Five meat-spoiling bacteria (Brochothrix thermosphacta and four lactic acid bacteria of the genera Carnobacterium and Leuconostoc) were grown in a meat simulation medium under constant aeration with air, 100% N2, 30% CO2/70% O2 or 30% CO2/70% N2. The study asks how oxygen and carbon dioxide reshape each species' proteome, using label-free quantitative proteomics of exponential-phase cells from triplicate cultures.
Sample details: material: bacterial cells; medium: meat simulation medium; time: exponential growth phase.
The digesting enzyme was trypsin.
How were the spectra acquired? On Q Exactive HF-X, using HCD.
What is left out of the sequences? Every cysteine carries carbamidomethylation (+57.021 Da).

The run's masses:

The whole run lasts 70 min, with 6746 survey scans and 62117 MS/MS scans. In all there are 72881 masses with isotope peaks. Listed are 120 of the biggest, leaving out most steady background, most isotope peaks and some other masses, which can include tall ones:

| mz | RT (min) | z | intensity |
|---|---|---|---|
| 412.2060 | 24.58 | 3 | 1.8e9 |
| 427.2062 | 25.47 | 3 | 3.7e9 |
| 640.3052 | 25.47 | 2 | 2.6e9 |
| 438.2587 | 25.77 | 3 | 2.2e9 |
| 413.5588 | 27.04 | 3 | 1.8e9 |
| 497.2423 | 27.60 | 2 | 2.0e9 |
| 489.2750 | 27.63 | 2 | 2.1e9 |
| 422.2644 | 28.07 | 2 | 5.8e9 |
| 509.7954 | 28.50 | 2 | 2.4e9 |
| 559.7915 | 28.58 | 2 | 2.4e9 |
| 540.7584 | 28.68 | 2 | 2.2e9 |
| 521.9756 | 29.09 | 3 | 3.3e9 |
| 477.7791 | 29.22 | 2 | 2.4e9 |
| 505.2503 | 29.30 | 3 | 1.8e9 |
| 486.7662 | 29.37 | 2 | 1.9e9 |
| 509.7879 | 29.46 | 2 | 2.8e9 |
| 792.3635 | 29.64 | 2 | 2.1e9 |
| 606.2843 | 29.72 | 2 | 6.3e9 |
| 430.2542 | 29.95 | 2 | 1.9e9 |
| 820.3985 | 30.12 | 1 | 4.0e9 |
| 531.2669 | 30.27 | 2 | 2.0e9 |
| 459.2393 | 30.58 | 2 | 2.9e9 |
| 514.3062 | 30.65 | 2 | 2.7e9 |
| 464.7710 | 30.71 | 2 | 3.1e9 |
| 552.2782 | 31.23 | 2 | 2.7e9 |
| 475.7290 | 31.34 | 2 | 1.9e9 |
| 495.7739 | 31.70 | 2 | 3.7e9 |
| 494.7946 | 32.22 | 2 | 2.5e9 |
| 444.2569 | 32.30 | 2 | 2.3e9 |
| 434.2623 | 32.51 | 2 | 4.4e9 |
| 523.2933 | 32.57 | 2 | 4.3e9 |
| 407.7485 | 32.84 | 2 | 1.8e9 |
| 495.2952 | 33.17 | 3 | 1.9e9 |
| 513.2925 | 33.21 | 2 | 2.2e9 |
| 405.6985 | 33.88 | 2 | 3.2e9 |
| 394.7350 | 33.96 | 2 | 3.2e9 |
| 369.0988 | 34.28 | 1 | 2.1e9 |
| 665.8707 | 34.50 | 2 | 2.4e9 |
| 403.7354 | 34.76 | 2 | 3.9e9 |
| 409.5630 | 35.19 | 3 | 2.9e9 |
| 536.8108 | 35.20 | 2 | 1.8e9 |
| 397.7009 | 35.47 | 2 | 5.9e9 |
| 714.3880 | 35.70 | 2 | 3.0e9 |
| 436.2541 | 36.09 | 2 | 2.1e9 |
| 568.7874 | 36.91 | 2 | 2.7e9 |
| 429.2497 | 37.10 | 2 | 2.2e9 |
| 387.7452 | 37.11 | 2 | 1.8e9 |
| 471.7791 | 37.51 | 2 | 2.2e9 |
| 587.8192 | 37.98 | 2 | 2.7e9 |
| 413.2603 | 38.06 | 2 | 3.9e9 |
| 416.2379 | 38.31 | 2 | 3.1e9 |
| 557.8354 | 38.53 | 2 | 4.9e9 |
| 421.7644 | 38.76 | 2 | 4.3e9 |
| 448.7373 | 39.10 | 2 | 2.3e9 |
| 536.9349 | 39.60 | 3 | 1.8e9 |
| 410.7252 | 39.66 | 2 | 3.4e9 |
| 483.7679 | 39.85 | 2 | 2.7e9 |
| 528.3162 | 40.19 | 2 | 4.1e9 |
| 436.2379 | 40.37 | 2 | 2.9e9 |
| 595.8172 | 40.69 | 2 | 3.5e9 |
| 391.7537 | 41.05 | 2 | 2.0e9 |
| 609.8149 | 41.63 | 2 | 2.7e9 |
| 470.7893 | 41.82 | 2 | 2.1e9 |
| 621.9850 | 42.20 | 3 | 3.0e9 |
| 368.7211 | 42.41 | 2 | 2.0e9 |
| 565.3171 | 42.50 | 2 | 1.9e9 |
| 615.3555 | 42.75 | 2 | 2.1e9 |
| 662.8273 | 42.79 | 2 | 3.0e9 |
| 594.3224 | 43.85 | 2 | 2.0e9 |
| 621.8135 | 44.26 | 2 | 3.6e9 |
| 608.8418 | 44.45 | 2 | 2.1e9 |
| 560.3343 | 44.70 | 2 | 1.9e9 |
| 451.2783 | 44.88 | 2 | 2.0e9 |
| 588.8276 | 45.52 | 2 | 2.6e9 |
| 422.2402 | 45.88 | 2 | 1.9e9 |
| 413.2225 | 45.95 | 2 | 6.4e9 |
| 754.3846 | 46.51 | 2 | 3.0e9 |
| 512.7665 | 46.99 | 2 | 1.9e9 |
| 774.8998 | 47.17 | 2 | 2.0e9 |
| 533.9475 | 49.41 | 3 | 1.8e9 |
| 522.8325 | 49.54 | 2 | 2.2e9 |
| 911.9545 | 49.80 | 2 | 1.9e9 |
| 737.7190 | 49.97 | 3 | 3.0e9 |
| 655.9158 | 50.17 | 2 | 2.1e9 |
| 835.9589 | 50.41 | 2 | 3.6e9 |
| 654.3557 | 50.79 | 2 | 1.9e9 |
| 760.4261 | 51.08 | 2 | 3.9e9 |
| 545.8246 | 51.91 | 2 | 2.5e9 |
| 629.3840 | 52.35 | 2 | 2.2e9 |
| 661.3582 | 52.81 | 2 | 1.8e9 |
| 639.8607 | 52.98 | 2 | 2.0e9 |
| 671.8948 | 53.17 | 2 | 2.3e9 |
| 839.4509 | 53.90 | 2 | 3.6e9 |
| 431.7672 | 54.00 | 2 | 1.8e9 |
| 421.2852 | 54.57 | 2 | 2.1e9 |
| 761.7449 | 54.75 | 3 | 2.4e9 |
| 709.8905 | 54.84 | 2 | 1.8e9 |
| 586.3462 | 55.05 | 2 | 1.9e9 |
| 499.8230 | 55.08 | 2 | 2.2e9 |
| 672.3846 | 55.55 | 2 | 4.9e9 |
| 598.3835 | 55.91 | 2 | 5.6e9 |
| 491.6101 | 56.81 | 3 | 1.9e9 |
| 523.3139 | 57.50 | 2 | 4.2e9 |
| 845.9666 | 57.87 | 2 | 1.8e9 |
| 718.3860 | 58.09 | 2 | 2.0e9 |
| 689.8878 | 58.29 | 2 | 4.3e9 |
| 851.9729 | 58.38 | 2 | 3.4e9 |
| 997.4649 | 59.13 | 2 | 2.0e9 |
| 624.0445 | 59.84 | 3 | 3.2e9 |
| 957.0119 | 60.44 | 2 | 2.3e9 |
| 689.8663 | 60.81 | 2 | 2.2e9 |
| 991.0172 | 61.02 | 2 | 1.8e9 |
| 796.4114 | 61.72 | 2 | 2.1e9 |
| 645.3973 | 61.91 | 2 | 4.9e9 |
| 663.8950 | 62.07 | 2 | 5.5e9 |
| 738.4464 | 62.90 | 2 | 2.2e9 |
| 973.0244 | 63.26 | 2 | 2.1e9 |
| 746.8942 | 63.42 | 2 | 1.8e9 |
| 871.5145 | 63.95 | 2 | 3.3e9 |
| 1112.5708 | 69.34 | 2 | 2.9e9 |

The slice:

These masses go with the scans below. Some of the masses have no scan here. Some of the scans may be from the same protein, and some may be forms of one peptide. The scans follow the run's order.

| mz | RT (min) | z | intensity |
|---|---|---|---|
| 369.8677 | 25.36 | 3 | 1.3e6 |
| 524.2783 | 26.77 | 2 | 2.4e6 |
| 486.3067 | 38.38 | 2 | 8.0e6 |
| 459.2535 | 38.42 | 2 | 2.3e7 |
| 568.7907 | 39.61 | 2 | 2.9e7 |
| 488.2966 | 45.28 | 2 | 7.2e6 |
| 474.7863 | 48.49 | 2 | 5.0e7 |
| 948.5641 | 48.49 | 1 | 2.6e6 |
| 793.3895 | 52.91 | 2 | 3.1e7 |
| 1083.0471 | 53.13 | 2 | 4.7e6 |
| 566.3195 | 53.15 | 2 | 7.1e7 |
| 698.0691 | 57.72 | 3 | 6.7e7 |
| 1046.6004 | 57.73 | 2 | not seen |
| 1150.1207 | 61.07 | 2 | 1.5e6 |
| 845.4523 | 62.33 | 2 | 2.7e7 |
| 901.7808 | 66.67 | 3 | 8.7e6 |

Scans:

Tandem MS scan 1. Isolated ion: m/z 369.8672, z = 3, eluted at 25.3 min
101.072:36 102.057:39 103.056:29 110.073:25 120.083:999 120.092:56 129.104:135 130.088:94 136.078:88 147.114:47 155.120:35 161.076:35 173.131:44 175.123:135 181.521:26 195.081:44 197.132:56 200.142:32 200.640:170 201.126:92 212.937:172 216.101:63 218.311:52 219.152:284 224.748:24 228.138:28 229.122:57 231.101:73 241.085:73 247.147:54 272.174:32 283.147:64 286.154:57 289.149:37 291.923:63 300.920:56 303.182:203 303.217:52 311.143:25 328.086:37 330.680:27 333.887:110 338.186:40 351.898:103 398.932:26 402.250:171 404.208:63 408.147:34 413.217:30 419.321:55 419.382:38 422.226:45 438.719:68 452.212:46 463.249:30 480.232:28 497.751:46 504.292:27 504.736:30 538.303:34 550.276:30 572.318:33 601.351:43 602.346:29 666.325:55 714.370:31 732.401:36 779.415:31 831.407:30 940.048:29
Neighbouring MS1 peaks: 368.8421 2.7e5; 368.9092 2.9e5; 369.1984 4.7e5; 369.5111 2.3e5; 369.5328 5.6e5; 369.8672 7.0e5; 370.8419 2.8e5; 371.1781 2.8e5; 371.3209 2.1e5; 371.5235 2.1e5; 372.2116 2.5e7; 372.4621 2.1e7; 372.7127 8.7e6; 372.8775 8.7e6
Peptide call: unidentified

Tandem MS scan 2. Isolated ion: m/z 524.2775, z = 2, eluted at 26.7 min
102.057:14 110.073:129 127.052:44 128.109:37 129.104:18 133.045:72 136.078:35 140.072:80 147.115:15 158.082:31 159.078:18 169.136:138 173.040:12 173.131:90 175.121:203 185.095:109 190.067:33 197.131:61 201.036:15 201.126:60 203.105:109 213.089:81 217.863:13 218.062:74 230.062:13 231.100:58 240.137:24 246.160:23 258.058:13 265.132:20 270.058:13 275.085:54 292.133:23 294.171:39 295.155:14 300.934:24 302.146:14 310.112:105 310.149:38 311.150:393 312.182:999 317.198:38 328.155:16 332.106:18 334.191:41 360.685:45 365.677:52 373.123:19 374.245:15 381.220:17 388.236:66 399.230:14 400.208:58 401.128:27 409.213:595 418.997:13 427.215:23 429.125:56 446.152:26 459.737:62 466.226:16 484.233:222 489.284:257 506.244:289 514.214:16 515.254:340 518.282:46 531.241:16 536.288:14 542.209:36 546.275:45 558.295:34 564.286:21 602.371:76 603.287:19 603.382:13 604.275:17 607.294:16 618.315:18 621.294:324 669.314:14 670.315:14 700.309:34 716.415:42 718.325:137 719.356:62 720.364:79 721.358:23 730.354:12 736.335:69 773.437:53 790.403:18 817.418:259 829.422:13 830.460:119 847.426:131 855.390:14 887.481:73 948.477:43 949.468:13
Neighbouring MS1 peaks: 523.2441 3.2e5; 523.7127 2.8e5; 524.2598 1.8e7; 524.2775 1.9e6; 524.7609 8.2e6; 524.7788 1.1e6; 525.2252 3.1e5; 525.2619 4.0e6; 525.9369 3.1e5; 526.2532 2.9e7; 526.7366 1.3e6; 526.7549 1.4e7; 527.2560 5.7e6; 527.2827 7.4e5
Peptide call: VTGATEN[+0.9840]NLK, 0.85; alternatively anything else, 0.15
Explained peaks: y8 at 847.426 | a2 at 173.131 | b2 at 201.126 | y9 at 948.477 | b3-H2O at 240.137 | y7 at 790.403 | y1-H2O at 129.104 | y5 at 618.315 | y9-NH3++ at 466.226 | y1 at 147.115 | y3 at 374.245 | imm. E at 102.057 | y8-H2O at 829.422

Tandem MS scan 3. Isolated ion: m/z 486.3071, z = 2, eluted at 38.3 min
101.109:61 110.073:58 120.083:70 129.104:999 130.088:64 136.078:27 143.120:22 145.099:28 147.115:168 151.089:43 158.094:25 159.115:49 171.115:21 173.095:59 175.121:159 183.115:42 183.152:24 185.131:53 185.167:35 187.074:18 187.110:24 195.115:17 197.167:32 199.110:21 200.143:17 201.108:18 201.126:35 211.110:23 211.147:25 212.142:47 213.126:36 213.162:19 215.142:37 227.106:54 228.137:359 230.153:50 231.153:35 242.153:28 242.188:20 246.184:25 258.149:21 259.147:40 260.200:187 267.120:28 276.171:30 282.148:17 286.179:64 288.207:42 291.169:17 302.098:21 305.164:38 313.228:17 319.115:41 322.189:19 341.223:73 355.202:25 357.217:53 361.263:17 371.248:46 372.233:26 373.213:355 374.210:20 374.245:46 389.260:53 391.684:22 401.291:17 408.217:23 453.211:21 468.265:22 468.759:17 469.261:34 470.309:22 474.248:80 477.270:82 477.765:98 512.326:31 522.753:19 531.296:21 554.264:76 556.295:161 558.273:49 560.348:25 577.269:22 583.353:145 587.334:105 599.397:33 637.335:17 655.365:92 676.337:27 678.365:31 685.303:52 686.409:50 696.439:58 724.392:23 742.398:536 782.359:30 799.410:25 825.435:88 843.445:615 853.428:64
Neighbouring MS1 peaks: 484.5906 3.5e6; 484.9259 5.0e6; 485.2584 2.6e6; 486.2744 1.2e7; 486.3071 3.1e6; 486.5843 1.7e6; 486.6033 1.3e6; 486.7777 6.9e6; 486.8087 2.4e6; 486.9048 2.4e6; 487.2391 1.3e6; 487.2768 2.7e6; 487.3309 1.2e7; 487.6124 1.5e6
Peptide call: KFIPIPEK, 0.95
Explained peaks: y1-H2O at 129.104 | y3 at 373.213 | y1 at 147.115 | y5 at 583.353 | imm. F at 120.083 | y1-NH3 at 130.088 | a1 at 101.109 | y6 at 696.439 | b3 at 389.260 | b3-H2O at 371.248 | b2-NH3 at 259.147 | b5 at 599.397 | b2 at 276.171 | b3-NH3 at 372.233 | y3-H2O at 355.202 | y2-H2O at 258.149 | a3 at 361.263
Apparently also in the isolation window: KTSVSFFR (2+), giving y1 at 175.121 | b2 at 230.153 | y2 at 322.189 | y3 at 469.261 | y4 at 556.295 | y5 at 655.365 | y6 at 742.398 | y7 at 843.445

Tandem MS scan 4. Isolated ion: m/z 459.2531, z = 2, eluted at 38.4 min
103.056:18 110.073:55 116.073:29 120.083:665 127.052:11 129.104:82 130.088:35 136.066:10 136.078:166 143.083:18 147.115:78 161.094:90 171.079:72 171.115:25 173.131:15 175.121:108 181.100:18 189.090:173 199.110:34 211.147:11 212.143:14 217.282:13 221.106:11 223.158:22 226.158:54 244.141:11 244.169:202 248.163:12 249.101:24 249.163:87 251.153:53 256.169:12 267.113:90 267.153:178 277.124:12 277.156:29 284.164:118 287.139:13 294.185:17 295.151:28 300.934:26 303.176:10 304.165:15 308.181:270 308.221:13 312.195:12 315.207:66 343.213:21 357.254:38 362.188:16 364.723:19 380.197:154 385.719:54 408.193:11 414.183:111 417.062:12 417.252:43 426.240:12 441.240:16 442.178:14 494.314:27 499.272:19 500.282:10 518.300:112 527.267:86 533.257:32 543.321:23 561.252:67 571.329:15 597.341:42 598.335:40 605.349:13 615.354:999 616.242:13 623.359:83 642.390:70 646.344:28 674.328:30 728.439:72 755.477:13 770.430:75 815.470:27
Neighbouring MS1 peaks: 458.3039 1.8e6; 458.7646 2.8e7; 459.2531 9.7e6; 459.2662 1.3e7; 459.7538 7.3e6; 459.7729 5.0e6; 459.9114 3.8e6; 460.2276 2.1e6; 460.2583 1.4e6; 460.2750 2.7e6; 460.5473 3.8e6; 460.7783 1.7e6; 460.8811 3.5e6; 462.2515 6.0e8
Peptide call: FFEHIPK, 0.99
Explained peaks: imm. F at 120.083 | y2 at 244.169 | a2 at 267.153 | internal EHI at 380.197 | internal FEH at 414.183 | internal FEHI at 527.267 | y5 at 623.359 | y1-H2O at 129.104 | y1 at 147.115 | y6 at 770.430 | b4 at 561.252 | imm. H at 110.073 | y2-H2O at 226.158 | y6++ at 385.719 | y3 at 357.254 | y1-NH3 at 130.088 | a4 at 533.257 | b2 at 295.151 | y4 at 494.314 | internal EHI-H2O at 362.188 | y5-H2O at 605.349 | y5-H2O++ at 303.176
Apparently also in the isolation window: TSIPTIER (2+), giving y1 at 175.121 | b2 at 189.090 | y2 at 304.165 | y3 at 417.252 | y4 at 518.300 | y5 at 615.354 | y6 at 728.439 | y7 at 815.470

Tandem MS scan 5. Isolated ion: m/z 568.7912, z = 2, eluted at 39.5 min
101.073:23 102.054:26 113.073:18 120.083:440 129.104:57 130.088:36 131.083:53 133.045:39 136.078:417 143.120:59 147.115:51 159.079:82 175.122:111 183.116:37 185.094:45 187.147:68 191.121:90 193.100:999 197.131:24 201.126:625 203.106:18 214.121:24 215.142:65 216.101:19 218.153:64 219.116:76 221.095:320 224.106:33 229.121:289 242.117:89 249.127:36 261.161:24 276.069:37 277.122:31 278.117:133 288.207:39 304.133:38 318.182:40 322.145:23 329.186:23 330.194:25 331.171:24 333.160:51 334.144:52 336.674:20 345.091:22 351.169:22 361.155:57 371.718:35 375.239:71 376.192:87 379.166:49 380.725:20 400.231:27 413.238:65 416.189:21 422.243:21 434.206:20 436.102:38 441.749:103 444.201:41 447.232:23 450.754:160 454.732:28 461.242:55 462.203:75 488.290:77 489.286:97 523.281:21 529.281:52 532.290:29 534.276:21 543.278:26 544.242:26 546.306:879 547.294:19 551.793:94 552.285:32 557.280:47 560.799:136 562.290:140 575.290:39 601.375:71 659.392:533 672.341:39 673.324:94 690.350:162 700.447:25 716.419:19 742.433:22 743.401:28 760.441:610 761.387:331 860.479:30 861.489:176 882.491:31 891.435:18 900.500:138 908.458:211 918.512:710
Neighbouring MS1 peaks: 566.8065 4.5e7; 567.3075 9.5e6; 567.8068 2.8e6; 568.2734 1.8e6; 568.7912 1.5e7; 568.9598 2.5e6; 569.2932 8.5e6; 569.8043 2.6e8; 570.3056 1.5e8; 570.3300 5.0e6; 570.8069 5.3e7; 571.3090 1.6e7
Peptide call: DLFAQTNEAK, 0.99
Explained peaks: a2 at 201.126 | imm. F at 120.083 | y7 at 761.387 | b2 at 229.121 | y8 at 908.458 | y6 at 690.350 | y5 at 562.290 | y6-NH3 at 673.324 | b3 at 376.192 | y2 at 218.153 | y1-H2O at 129.104 | y4 at 461.242 | y1 at 147.115 | b5-H2O at 557.280 | b5 at 575.290 | y6-H2O at 672.341 | y1-NH3 at 130.088 | y8++ at 454.732 | imm. Q at 101.073 | b4 at 447.232 | y3-H2O at 329.186 | y6-H2O++ at 336.674 | a5 at 547.294 | y8-NH3 at 891.435

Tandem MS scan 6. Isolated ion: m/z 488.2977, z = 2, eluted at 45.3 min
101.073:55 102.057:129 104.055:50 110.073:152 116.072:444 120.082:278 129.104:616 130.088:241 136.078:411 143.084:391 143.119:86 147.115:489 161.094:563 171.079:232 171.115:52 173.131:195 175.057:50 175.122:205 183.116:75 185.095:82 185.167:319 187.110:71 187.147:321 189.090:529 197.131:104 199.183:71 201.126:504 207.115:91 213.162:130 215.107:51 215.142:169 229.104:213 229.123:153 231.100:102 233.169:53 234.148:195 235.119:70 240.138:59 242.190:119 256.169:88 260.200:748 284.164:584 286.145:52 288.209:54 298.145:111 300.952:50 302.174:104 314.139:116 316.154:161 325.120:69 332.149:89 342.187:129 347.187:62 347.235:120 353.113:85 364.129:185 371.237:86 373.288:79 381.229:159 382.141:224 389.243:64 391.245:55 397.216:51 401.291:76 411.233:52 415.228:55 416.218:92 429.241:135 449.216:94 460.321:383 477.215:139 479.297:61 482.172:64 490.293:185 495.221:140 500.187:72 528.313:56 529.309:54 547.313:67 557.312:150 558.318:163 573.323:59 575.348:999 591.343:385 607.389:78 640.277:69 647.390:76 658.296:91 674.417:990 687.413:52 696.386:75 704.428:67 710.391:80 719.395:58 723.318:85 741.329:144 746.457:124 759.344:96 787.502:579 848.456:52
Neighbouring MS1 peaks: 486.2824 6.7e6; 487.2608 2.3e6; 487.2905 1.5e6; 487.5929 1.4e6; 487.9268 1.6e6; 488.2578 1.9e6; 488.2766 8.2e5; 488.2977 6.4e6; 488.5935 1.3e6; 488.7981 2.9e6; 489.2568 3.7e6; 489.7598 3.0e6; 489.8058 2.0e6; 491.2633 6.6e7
Peptide call: STLVN[+0.9840]SILK, 0.99
Explained peaks: y5 at 575.348 | y6 at 674.417 | y2 at 260.200 | y1-H2O at 129.104 | b3-H2O at 284.164 | y7 at 787.502 | a2 at 161.094 | b2 at 189.090 | y1 at 147.115 | y4 at 460.321 | y1-NH3 at 130.088 | b2-H2O at 171.079 | y5-NH3 at 558.318 | internal N[+0.9840]SI at 316.154 | internal TLVN[+0.9840] at 429.241 | y2-H2O at 242.190 | internal N[+0.9840]SI-H2O at 298.145 | b3 at 302.174 | y3 at 373.288 | internal LVN[+0.9840]S at 415.228

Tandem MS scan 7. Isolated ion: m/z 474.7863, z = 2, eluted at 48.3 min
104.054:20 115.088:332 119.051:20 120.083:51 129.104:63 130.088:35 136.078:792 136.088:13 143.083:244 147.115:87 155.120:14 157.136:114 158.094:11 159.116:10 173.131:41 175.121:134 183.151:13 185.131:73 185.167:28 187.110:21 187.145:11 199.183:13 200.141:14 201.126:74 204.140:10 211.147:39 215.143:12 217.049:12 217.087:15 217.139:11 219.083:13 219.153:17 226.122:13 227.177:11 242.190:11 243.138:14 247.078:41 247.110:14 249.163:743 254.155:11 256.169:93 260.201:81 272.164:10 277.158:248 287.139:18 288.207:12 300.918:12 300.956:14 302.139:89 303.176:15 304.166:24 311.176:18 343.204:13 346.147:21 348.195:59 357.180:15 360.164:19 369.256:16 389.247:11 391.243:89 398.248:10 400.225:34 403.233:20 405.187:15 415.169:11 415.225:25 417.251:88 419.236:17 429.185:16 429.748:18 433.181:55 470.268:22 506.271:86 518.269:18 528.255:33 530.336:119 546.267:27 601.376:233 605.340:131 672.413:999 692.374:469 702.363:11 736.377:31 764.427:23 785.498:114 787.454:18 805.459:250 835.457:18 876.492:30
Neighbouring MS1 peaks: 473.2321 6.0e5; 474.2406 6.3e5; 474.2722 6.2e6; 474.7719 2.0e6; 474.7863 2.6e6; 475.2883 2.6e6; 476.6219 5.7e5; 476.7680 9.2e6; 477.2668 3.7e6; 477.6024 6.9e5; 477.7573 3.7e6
Peptide call: YLAAILER, 0.99
Explained peaks: y6 at 672.413 | imm. Y at 136.078 | a2 at 249.163 | b2 at 277.158 | y5 at 601.376 | y1 at 175.121 | y4 at 530.336 | y7 at 785.498 | internal LA-CO at 157.136 | y3 at 417.251 | internal LA at 185.131 | b3 at 348.195 | y3-NH3 at 400.225 | y2 at 304.166 | y2-NH3 at 287.139 | b4 at 419.236 | internal LAAI at 369.256 | internal LE at 243.138 | internal IL-CO at 199.183 | internal LE-CO at 215.143 | internal IL at 227.177 | y1-NH3 at 158.094
Apparently also in the isolation window: AALSVDMLK (2+), giving b2 at 143.083 | y1 at 147.115 | b3 at 256.169 | y2 at 260.201 | b4 at 343.204 | y3 at 391.243 | y4 at 506.271 | y5 at 605.340 | y6 at 692.374 | y7 at 805.459 | y8 at 876.492

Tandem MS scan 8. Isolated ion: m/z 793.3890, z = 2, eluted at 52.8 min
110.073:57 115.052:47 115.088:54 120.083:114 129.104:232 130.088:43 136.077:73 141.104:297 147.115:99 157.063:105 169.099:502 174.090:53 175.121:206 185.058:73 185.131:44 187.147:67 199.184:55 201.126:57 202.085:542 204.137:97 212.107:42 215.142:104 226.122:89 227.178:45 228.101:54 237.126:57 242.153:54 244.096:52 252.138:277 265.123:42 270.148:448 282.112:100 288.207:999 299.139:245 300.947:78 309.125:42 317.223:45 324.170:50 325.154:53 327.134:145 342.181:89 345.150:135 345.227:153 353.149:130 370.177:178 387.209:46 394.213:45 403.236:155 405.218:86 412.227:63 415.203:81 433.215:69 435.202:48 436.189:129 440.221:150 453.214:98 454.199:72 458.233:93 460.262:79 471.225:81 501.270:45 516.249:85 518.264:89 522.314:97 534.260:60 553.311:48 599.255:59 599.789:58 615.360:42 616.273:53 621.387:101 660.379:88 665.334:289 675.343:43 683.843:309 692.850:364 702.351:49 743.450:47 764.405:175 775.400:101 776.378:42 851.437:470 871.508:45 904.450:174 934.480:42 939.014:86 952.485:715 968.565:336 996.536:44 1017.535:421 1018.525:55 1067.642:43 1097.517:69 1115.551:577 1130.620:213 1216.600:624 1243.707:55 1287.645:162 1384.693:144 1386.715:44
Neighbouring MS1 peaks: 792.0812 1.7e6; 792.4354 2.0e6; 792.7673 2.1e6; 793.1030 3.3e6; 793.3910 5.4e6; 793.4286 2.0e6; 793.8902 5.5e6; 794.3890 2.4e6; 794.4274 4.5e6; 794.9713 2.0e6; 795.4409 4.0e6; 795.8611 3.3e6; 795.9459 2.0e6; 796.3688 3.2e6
Peptide call: SNPATYTSVFDDIR, 0.99
Explained peaks: y2 at 288.207 | y8 at 952.485 | y10 at 1216.600 | y9 at 1115.551 | b2 at 202.085 | internal PA at 169.099 | y7 at 851.437 | internal PAT at 270.148 | y12++ at 692.850 | y12-H2O++ at 683.843 | internal PA-CO at 141.104 | y5 at 665.334 | internal PAT-H2O at 252.138 | b3 at 299.139 | y1 at 175.121 | b4 at 370.177 | y6 at 764.405 | y11 at 1287.645 | y3 at 403.236 | y12 at 1384.693 | b4-NH3 at 353.149 | imm. F at 120.083 | b3-NH3 at 282.112 | b5-H2O at 453.214 | a4 at 342.181 | y4 at 518.264 | b5 at 471.225 | b2-NH3 at 185.058 | imm. Y at 136.077 | b5-NH3 at 454.199 | internal PATY at 433.215 | internal PATYT at 534.260 | internal TY-CO at 237.126 | a2 at 174.090 | internal TY at 265.123 | internal NP at 212.107 | y8-H2O at 934.480

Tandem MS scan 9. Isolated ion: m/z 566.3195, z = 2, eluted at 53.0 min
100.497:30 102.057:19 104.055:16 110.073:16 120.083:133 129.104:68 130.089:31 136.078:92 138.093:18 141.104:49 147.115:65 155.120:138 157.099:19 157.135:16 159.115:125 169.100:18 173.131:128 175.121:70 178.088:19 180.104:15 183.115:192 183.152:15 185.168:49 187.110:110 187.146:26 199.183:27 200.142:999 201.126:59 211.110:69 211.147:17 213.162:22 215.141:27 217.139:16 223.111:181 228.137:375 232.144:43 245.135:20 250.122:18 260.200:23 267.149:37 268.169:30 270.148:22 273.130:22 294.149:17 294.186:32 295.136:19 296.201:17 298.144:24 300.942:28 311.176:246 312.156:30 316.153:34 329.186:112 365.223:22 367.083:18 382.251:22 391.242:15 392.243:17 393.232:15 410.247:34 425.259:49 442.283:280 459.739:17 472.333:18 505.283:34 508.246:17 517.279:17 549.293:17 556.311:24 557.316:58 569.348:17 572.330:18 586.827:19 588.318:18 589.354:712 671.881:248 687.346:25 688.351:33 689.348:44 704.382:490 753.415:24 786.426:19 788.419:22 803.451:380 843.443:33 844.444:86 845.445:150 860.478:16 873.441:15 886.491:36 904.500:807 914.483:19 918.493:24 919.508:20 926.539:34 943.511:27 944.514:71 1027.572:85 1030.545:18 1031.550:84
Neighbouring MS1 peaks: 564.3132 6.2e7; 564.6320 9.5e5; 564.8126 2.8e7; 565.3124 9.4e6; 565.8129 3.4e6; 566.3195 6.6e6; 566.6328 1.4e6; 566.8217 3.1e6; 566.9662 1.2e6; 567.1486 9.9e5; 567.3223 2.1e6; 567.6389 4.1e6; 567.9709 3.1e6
Peptide call: NLTVDFPIGR, 0.99
Explained peaks: a2 at 200.142 | y8 at 904.500 | y5 at 589.354 | y6 at 704.382 | y7 at 803.451 | b2 at 228.137 | y4 at 442.283 | b3-H2O at 311.176 | internal TV-H2O at 183.115 | imm. F at 120.083 | internal TV-CO at 173.131 | b3 at 329.186 | y1 at 175.121 | b2-NH3 at 211.110 | internal TV at 201.126 | p-H2O++ at 557.316 | y4-NH3 at 425.259 | y2 at 232.144 | y8-H2O at 886.491 | internal TVD at 316.153 | b4-H2O at 410.247 | internal PIG at 268.169 | internal LT at 215.141 | internal LT-CO at 187.146 | internal TVD-H2O at 298.144 | y7-NH3 at 786.426 | y5-NH3 at 572.330 | internal PI at 211.147 | internal PI-CO at 183.152

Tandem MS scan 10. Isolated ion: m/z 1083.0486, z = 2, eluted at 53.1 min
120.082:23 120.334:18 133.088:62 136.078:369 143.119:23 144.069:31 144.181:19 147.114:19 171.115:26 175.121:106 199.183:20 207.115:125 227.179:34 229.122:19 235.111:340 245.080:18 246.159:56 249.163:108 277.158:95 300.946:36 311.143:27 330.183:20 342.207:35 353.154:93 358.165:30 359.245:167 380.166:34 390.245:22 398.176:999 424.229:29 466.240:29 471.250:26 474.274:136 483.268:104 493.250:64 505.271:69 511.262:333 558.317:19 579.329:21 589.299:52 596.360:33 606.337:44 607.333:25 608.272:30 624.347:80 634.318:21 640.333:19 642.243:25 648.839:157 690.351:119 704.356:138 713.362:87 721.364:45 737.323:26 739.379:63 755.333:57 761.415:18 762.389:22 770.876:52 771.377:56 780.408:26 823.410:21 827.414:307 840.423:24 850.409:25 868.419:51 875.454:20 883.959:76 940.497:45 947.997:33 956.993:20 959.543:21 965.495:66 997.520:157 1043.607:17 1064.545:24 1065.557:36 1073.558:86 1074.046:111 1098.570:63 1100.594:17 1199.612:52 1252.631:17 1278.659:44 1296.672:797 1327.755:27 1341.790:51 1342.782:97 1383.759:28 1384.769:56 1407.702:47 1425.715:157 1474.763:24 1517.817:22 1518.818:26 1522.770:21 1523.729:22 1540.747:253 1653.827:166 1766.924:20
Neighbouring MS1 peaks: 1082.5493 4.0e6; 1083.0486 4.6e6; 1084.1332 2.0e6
Peptide call: SFYILDEPTTGLHTDDIAR picked at isotope +1, 0.99
Explained peaks: b3 at 398.176 | y12 at 1296.672 | imm. Y at 136.078 | b2 at 235.111 | b4 at 511.262 | y7 at 827.414 | y14 at 1540.747 | y3 at 359.245 | y15 at 1653.827 | y12++ at 648.839 | y13 at 1425.715 | y9 at 997.520 | y13-H2O++ at 704.356 | y4 at 474.274 | a2 at 207.115 | y6 at 690.351 | internal YI-CO at 249.163 | y1 at 175.121 | a4 at 483.268 | internal YI at 277.158 | y13++ at 713.362 | b5 at 624.347 | y16++ at 883.959 | internal YILD at 505.271 | y17++ at 965.495 | b4-H2O at 493.250 | y10 at 1098.570 | b6 at 739.379 | y2 at 246.159 | y14++ iso1 at 771.377 | y11 at 1199.612 | y5 at 589.299 | y14++ at 770.876 | b7 at 868.419 | y13-H2O at 1407.702 | y8 at 940.497 | b6-H2O at 721.364 | b5-H2O at 606.337 | y12-H2O at 1278.659 | internal ILD at 342.207 | internal IL at 227.179 | b3-H2O at 380.166 | internal LDE at 358.165 | internal FYI at 424.229 | internal FY at 311.143 | internal GL at 171.115 | internal ILDE at 471.250 | b7-H2O at 850.409 | a7 at 840.423 | imm. F at 120.082 | internal GL-CO at 143.119 | y14-NH3 at 1523.729 | internal YIL at 390.245 | y16 at 1766.924 | y16-NH3++ at 875.454 | internal IL-CO at 199.183 | internal LD at 229.122 | internal DE at 245.080

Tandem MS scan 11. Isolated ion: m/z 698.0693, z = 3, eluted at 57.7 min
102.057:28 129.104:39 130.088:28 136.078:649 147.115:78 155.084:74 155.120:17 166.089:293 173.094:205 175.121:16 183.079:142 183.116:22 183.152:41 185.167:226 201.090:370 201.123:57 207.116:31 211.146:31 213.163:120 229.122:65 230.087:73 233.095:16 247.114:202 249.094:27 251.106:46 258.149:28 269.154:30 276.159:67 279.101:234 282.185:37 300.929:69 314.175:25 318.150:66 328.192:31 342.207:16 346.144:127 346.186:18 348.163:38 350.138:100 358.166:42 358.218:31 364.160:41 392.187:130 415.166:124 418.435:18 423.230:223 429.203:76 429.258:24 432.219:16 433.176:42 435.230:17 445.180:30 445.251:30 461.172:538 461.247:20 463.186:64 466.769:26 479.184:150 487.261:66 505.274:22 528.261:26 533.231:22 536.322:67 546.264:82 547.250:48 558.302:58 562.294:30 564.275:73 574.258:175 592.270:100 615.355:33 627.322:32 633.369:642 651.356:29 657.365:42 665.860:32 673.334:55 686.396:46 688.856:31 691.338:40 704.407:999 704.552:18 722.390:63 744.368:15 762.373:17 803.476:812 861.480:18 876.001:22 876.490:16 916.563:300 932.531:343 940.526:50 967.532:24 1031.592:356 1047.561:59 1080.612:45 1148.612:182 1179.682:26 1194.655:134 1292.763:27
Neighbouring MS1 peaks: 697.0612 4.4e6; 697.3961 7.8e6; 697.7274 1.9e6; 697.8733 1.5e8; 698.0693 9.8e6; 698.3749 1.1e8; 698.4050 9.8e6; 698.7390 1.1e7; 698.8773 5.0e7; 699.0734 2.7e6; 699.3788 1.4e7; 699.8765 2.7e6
Peptide call: LVESGNTVLVIEHNLDVIK, 0.90
Explained peaks: a2 at 185.167 | b2 at 213.163 | y1 at 147.115 | y17++ at 940.526 | y9 at 1080.612 | y1-H2O at 129.104 | y1-NH3 at 130.088 | imm. E at 102.057 | y11 at 1292.763 | y10 at 1179.682 | y8 at 967.532 | y16++ at 876.001 | b3 at 342.207
Apparently also in the isolation window: EAYDLVAPIFEK (2+), giving b2 at 201.090 | y2 at 276.159 | y3 at 423.230 | b4 at 479.184 | b5 at 592.270 | y5 at 633.369 | b6 at 691.338 | y6 at 704.407 | b7 at 762.373 | y7 at 803.476 | y8 at 916.563 | y9 at 1031.592 | y10 at 1194.655

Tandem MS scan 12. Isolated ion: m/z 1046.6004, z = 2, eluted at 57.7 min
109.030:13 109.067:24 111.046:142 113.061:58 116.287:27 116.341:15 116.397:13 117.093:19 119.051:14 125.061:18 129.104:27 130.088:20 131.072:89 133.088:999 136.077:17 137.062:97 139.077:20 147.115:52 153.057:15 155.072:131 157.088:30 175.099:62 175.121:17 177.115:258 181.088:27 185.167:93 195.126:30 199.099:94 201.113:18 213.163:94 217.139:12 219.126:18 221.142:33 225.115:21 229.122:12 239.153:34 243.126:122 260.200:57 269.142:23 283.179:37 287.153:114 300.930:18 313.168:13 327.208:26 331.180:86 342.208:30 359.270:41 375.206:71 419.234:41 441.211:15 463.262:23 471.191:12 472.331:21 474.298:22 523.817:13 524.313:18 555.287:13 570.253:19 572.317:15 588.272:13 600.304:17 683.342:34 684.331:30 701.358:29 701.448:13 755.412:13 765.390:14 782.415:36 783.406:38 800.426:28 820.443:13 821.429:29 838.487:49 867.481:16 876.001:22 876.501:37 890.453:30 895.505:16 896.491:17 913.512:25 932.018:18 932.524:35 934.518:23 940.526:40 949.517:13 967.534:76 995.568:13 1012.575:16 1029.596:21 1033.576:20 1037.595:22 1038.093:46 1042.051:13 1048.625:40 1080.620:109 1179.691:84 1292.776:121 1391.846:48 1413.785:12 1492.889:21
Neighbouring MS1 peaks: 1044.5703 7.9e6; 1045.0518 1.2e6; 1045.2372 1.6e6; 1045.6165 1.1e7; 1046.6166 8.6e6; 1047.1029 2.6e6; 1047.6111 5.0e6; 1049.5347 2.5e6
Same neutral mass as scan 11, at another charge and at about the same time. Recurring here: scan 11's b3, y1, y8, y9, y10, y11, y16++ and y17++.
Peptide call: LVESGNTVLVIEHNLDVIK, 0.99
Explained peaks: y11 at 1292.776 | y9 at 1080.620 | b2 at 213.163 | a2 at 185.167 | y10 at 1179.691 | y8 at 967.534 | y2 at 260.200 | y1 at 147.115 | y7 at 838.487 | y12 at 1391.846 | p-NH3++ at 1038.093 | y3 at 359.270 | y17++ at 940.526 | b8-NH3 at 783.406 | y16++ iso1 at 876.501 | b8-H2O at 782.415 | y17-NH3++ iso1 at 932.524 | b7-H2O at 683.342 | b7-NH3 at 684.331 | b3 at 342.208 | b7 at 701.358 | b8 at 800.426 | y1-H2O at 129.104 | b9 at 913.512 | p-H2O++ at 1037.595 | y4 at 474.298 | y16++ at 876.001 | y13 at 1492.889 | y1-NH3 at 130.088 | y17-NH3++ at 932.018 | b6 at 600.304 | b9-NH3 at 896.491 | b10 at 1012.575 | b9-H2O at 895.505 | y16-NH3++ at 867.481 | y8-H2O at 949.517

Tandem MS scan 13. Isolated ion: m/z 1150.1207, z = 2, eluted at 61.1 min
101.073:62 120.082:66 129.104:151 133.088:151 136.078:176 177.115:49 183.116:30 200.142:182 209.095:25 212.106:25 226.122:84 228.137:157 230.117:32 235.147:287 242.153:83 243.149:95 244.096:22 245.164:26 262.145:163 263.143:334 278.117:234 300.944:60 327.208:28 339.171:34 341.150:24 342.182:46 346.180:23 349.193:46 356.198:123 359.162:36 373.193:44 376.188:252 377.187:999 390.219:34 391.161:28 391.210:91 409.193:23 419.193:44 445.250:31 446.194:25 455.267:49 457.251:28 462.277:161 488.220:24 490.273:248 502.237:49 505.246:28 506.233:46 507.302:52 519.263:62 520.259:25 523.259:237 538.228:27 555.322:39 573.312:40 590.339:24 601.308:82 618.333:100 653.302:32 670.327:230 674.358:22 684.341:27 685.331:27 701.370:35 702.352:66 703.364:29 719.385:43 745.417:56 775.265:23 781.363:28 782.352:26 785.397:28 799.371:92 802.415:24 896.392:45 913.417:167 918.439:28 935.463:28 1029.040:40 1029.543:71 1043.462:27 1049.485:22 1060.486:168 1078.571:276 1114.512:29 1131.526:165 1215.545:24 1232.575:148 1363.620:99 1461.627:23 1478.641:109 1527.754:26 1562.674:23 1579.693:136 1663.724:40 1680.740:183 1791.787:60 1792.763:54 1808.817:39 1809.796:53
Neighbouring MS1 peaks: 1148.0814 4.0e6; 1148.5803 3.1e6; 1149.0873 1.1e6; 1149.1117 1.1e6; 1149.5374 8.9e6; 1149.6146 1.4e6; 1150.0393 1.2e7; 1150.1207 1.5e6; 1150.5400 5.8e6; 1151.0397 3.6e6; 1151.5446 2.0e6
Peptide call: unknown

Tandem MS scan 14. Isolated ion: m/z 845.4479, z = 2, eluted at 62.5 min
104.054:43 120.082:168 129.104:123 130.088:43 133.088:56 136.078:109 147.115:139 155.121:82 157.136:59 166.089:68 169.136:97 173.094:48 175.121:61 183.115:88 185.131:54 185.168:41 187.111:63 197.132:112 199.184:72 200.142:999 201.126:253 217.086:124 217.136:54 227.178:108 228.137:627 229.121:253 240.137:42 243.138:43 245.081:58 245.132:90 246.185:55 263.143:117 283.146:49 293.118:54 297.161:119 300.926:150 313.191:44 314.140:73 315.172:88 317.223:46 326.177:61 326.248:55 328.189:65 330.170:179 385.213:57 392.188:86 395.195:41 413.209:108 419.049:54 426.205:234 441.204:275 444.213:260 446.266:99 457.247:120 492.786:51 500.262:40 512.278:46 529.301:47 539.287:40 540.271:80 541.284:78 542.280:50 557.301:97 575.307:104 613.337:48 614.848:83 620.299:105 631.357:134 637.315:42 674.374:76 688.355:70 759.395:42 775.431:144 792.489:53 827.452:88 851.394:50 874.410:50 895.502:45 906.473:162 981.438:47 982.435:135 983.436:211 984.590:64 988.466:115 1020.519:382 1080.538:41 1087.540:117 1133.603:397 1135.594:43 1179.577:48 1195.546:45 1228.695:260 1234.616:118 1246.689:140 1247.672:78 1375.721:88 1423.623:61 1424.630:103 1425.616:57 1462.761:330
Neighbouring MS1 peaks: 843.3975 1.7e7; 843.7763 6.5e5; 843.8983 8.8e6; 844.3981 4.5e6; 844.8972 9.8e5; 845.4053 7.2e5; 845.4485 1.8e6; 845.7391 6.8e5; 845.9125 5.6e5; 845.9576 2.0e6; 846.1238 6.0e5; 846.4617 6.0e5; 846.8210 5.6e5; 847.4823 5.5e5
Peptide call: NISEILNMTVEEAVK, 0.90
Explained peaks: a2 at 200.142 | b2 at 228.137 | y10 at 1133.603 | y9 at 1020.519 | y13 at 1462.761 | b4 at 444.213 | internal VE at 229.121 | internal IS at 201.126 | b4-H2O at 426.205 | internal ISE at 330.170 | y8 at 906.473 | y7 at 775.431 | y11 at 1246.689 | y1 at 147.115 | internal SE at 217.086 | y1-H2O at 129.104 | b3-H2O at 297.161 | internal IL at 227.178 | y5 at 575.307 | y4 at 446.266 | b5 at 557.301 | internal IS-H2O at 183.115 | b3 at 315.172 | y12 at 1375.721 | y11-H2O++ at 614.848 | b5-NH3 at 540.271 | y6 at 674.374 | internal IL-CO at 199.184 | y2 at 246.185 | y3 at 317.223 | imm. M at 104.054 | internal EI at 243.138 | y1-NH3 at 130.088 | b5-H2O at 539.287

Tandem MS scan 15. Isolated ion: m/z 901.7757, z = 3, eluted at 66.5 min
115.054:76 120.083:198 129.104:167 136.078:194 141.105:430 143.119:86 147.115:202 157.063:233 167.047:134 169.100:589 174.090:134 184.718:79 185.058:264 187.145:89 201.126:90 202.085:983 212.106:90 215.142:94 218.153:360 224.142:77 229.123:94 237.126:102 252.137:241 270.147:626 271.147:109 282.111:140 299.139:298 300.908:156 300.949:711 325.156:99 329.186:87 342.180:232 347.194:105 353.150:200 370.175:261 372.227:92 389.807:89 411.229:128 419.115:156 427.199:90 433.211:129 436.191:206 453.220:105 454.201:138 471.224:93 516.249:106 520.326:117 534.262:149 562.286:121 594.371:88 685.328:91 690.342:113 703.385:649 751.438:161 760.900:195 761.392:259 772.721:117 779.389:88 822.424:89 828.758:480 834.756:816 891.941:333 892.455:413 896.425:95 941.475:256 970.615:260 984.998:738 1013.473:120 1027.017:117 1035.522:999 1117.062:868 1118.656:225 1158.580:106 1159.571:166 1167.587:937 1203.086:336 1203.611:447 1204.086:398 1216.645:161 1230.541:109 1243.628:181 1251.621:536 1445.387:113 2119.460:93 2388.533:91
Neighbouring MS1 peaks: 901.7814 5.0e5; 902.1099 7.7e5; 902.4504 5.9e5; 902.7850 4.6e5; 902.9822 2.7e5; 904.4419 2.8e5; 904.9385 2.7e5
Compared with scan 8, this peptide measures about 1117.54 Da heavier. Recurring here: that scan's b2, b3, b4 and b5. Moved by the same mass, divided by the ion's charge: scan 8's y12++ to 1251.621 (y22++ here).
Peptide call: SNPATYTSVFDDIRDLFAQTNEAK, 0.90
Explained peaks: y18++ at 1035.522 | b2 at 202.085 | y20++ at 1167.587 | y19++ at 1117.062 | y22+++ at 834.756 | y17++ at 984.998 | y12++ at 703.385 | internal PAT at 270.147 | internal PA at 169.100 | y22++ at 1251.621 | internal PA-CO at 141.105 | y2 at 218.153 | y21++ at 1203.086 | y15++ at 891.941 | b3 at 299.139 | b2-NH3 at 185.058 | b4 at 370.175 | y7 at 761.392 | y16++ at 941.475 | internal PAT-H2O at 252.137 | a4 at 342.180 | y1 at 147.115 | b4-NH3 at 353.150 | imm. F at 120.083 | y13++ at 760.900 | imm. Y at 136.078 | y1-H2O at 129.104 | internal PATYT at 534.262 | b3-NH3 at 282.111 | b5-NH3 at 454.201 | a2 at 174.090 | internal PATY at 433.211 | y5 at 562.286 | y18-NH3++ at 1027.017 | y6 at 690.342 | a3 at 271.147 | y20-H2O++ at 1158.580 | b5-H2O at 453.220 | y3 at 347.194 | b5 at 471.224 | internal NP at 212.106 | y2-NH3 at 201.126 | y3-H2O at 329.186

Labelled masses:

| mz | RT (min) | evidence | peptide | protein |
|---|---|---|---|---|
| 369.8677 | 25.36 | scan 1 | unknown | - |
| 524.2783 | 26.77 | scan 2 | VTGATEN[+0.9840]NLK | uvrA |
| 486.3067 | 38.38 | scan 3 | KFIPIPEK | uvrA |
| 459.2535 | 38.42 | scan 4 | FFEHIPK | uvrA |
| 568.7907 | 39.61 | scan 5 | DLFAQTNEAK | uvrA |
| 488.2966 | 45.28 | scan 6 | STLVN[+0.9840]SILK | uvrA |
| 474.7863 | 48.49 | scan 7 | YLAAILER | uvrA |
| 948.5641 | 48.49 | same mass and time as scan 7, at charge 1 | YLAAILER | uvrA |
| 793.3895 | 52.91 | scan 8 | SNPATYTSVFDDIR | uvrA |
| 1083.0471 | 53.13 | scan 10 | SFYILDEPTTGLHTDDIAR picked at isotope +1 | uvrA |
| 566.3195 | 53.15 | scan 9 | NLTVDFPIGR | uvrA |
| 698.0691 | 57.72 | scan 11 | LVESGNTVLVIEHNLDVIK | uvrA |
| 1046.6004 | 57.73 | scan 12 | LVESGNTVLVIEHNLDVIK | uvrA |
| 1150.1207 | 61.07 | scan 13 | unknown | - |
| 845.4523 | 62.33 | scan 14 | NISEILNMTVEEAVK | uvrA |
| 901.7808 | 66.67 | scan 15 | SNPATYTSVFDDIRDLFAQTNEAK | uvrA |

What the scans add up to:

- Scans 2, 3, 4, 5, 6, 7, 8, 9, 10, 11, 12, 14 and 15: 12 peptides of UvrABC system protein A (uvrA, A0A2R7ZYT8). These scans cover residues 596-603, 614-633, 646-654, 697-720, 782-803, 850-868, 876-894 and 933-940 of its 947 residues.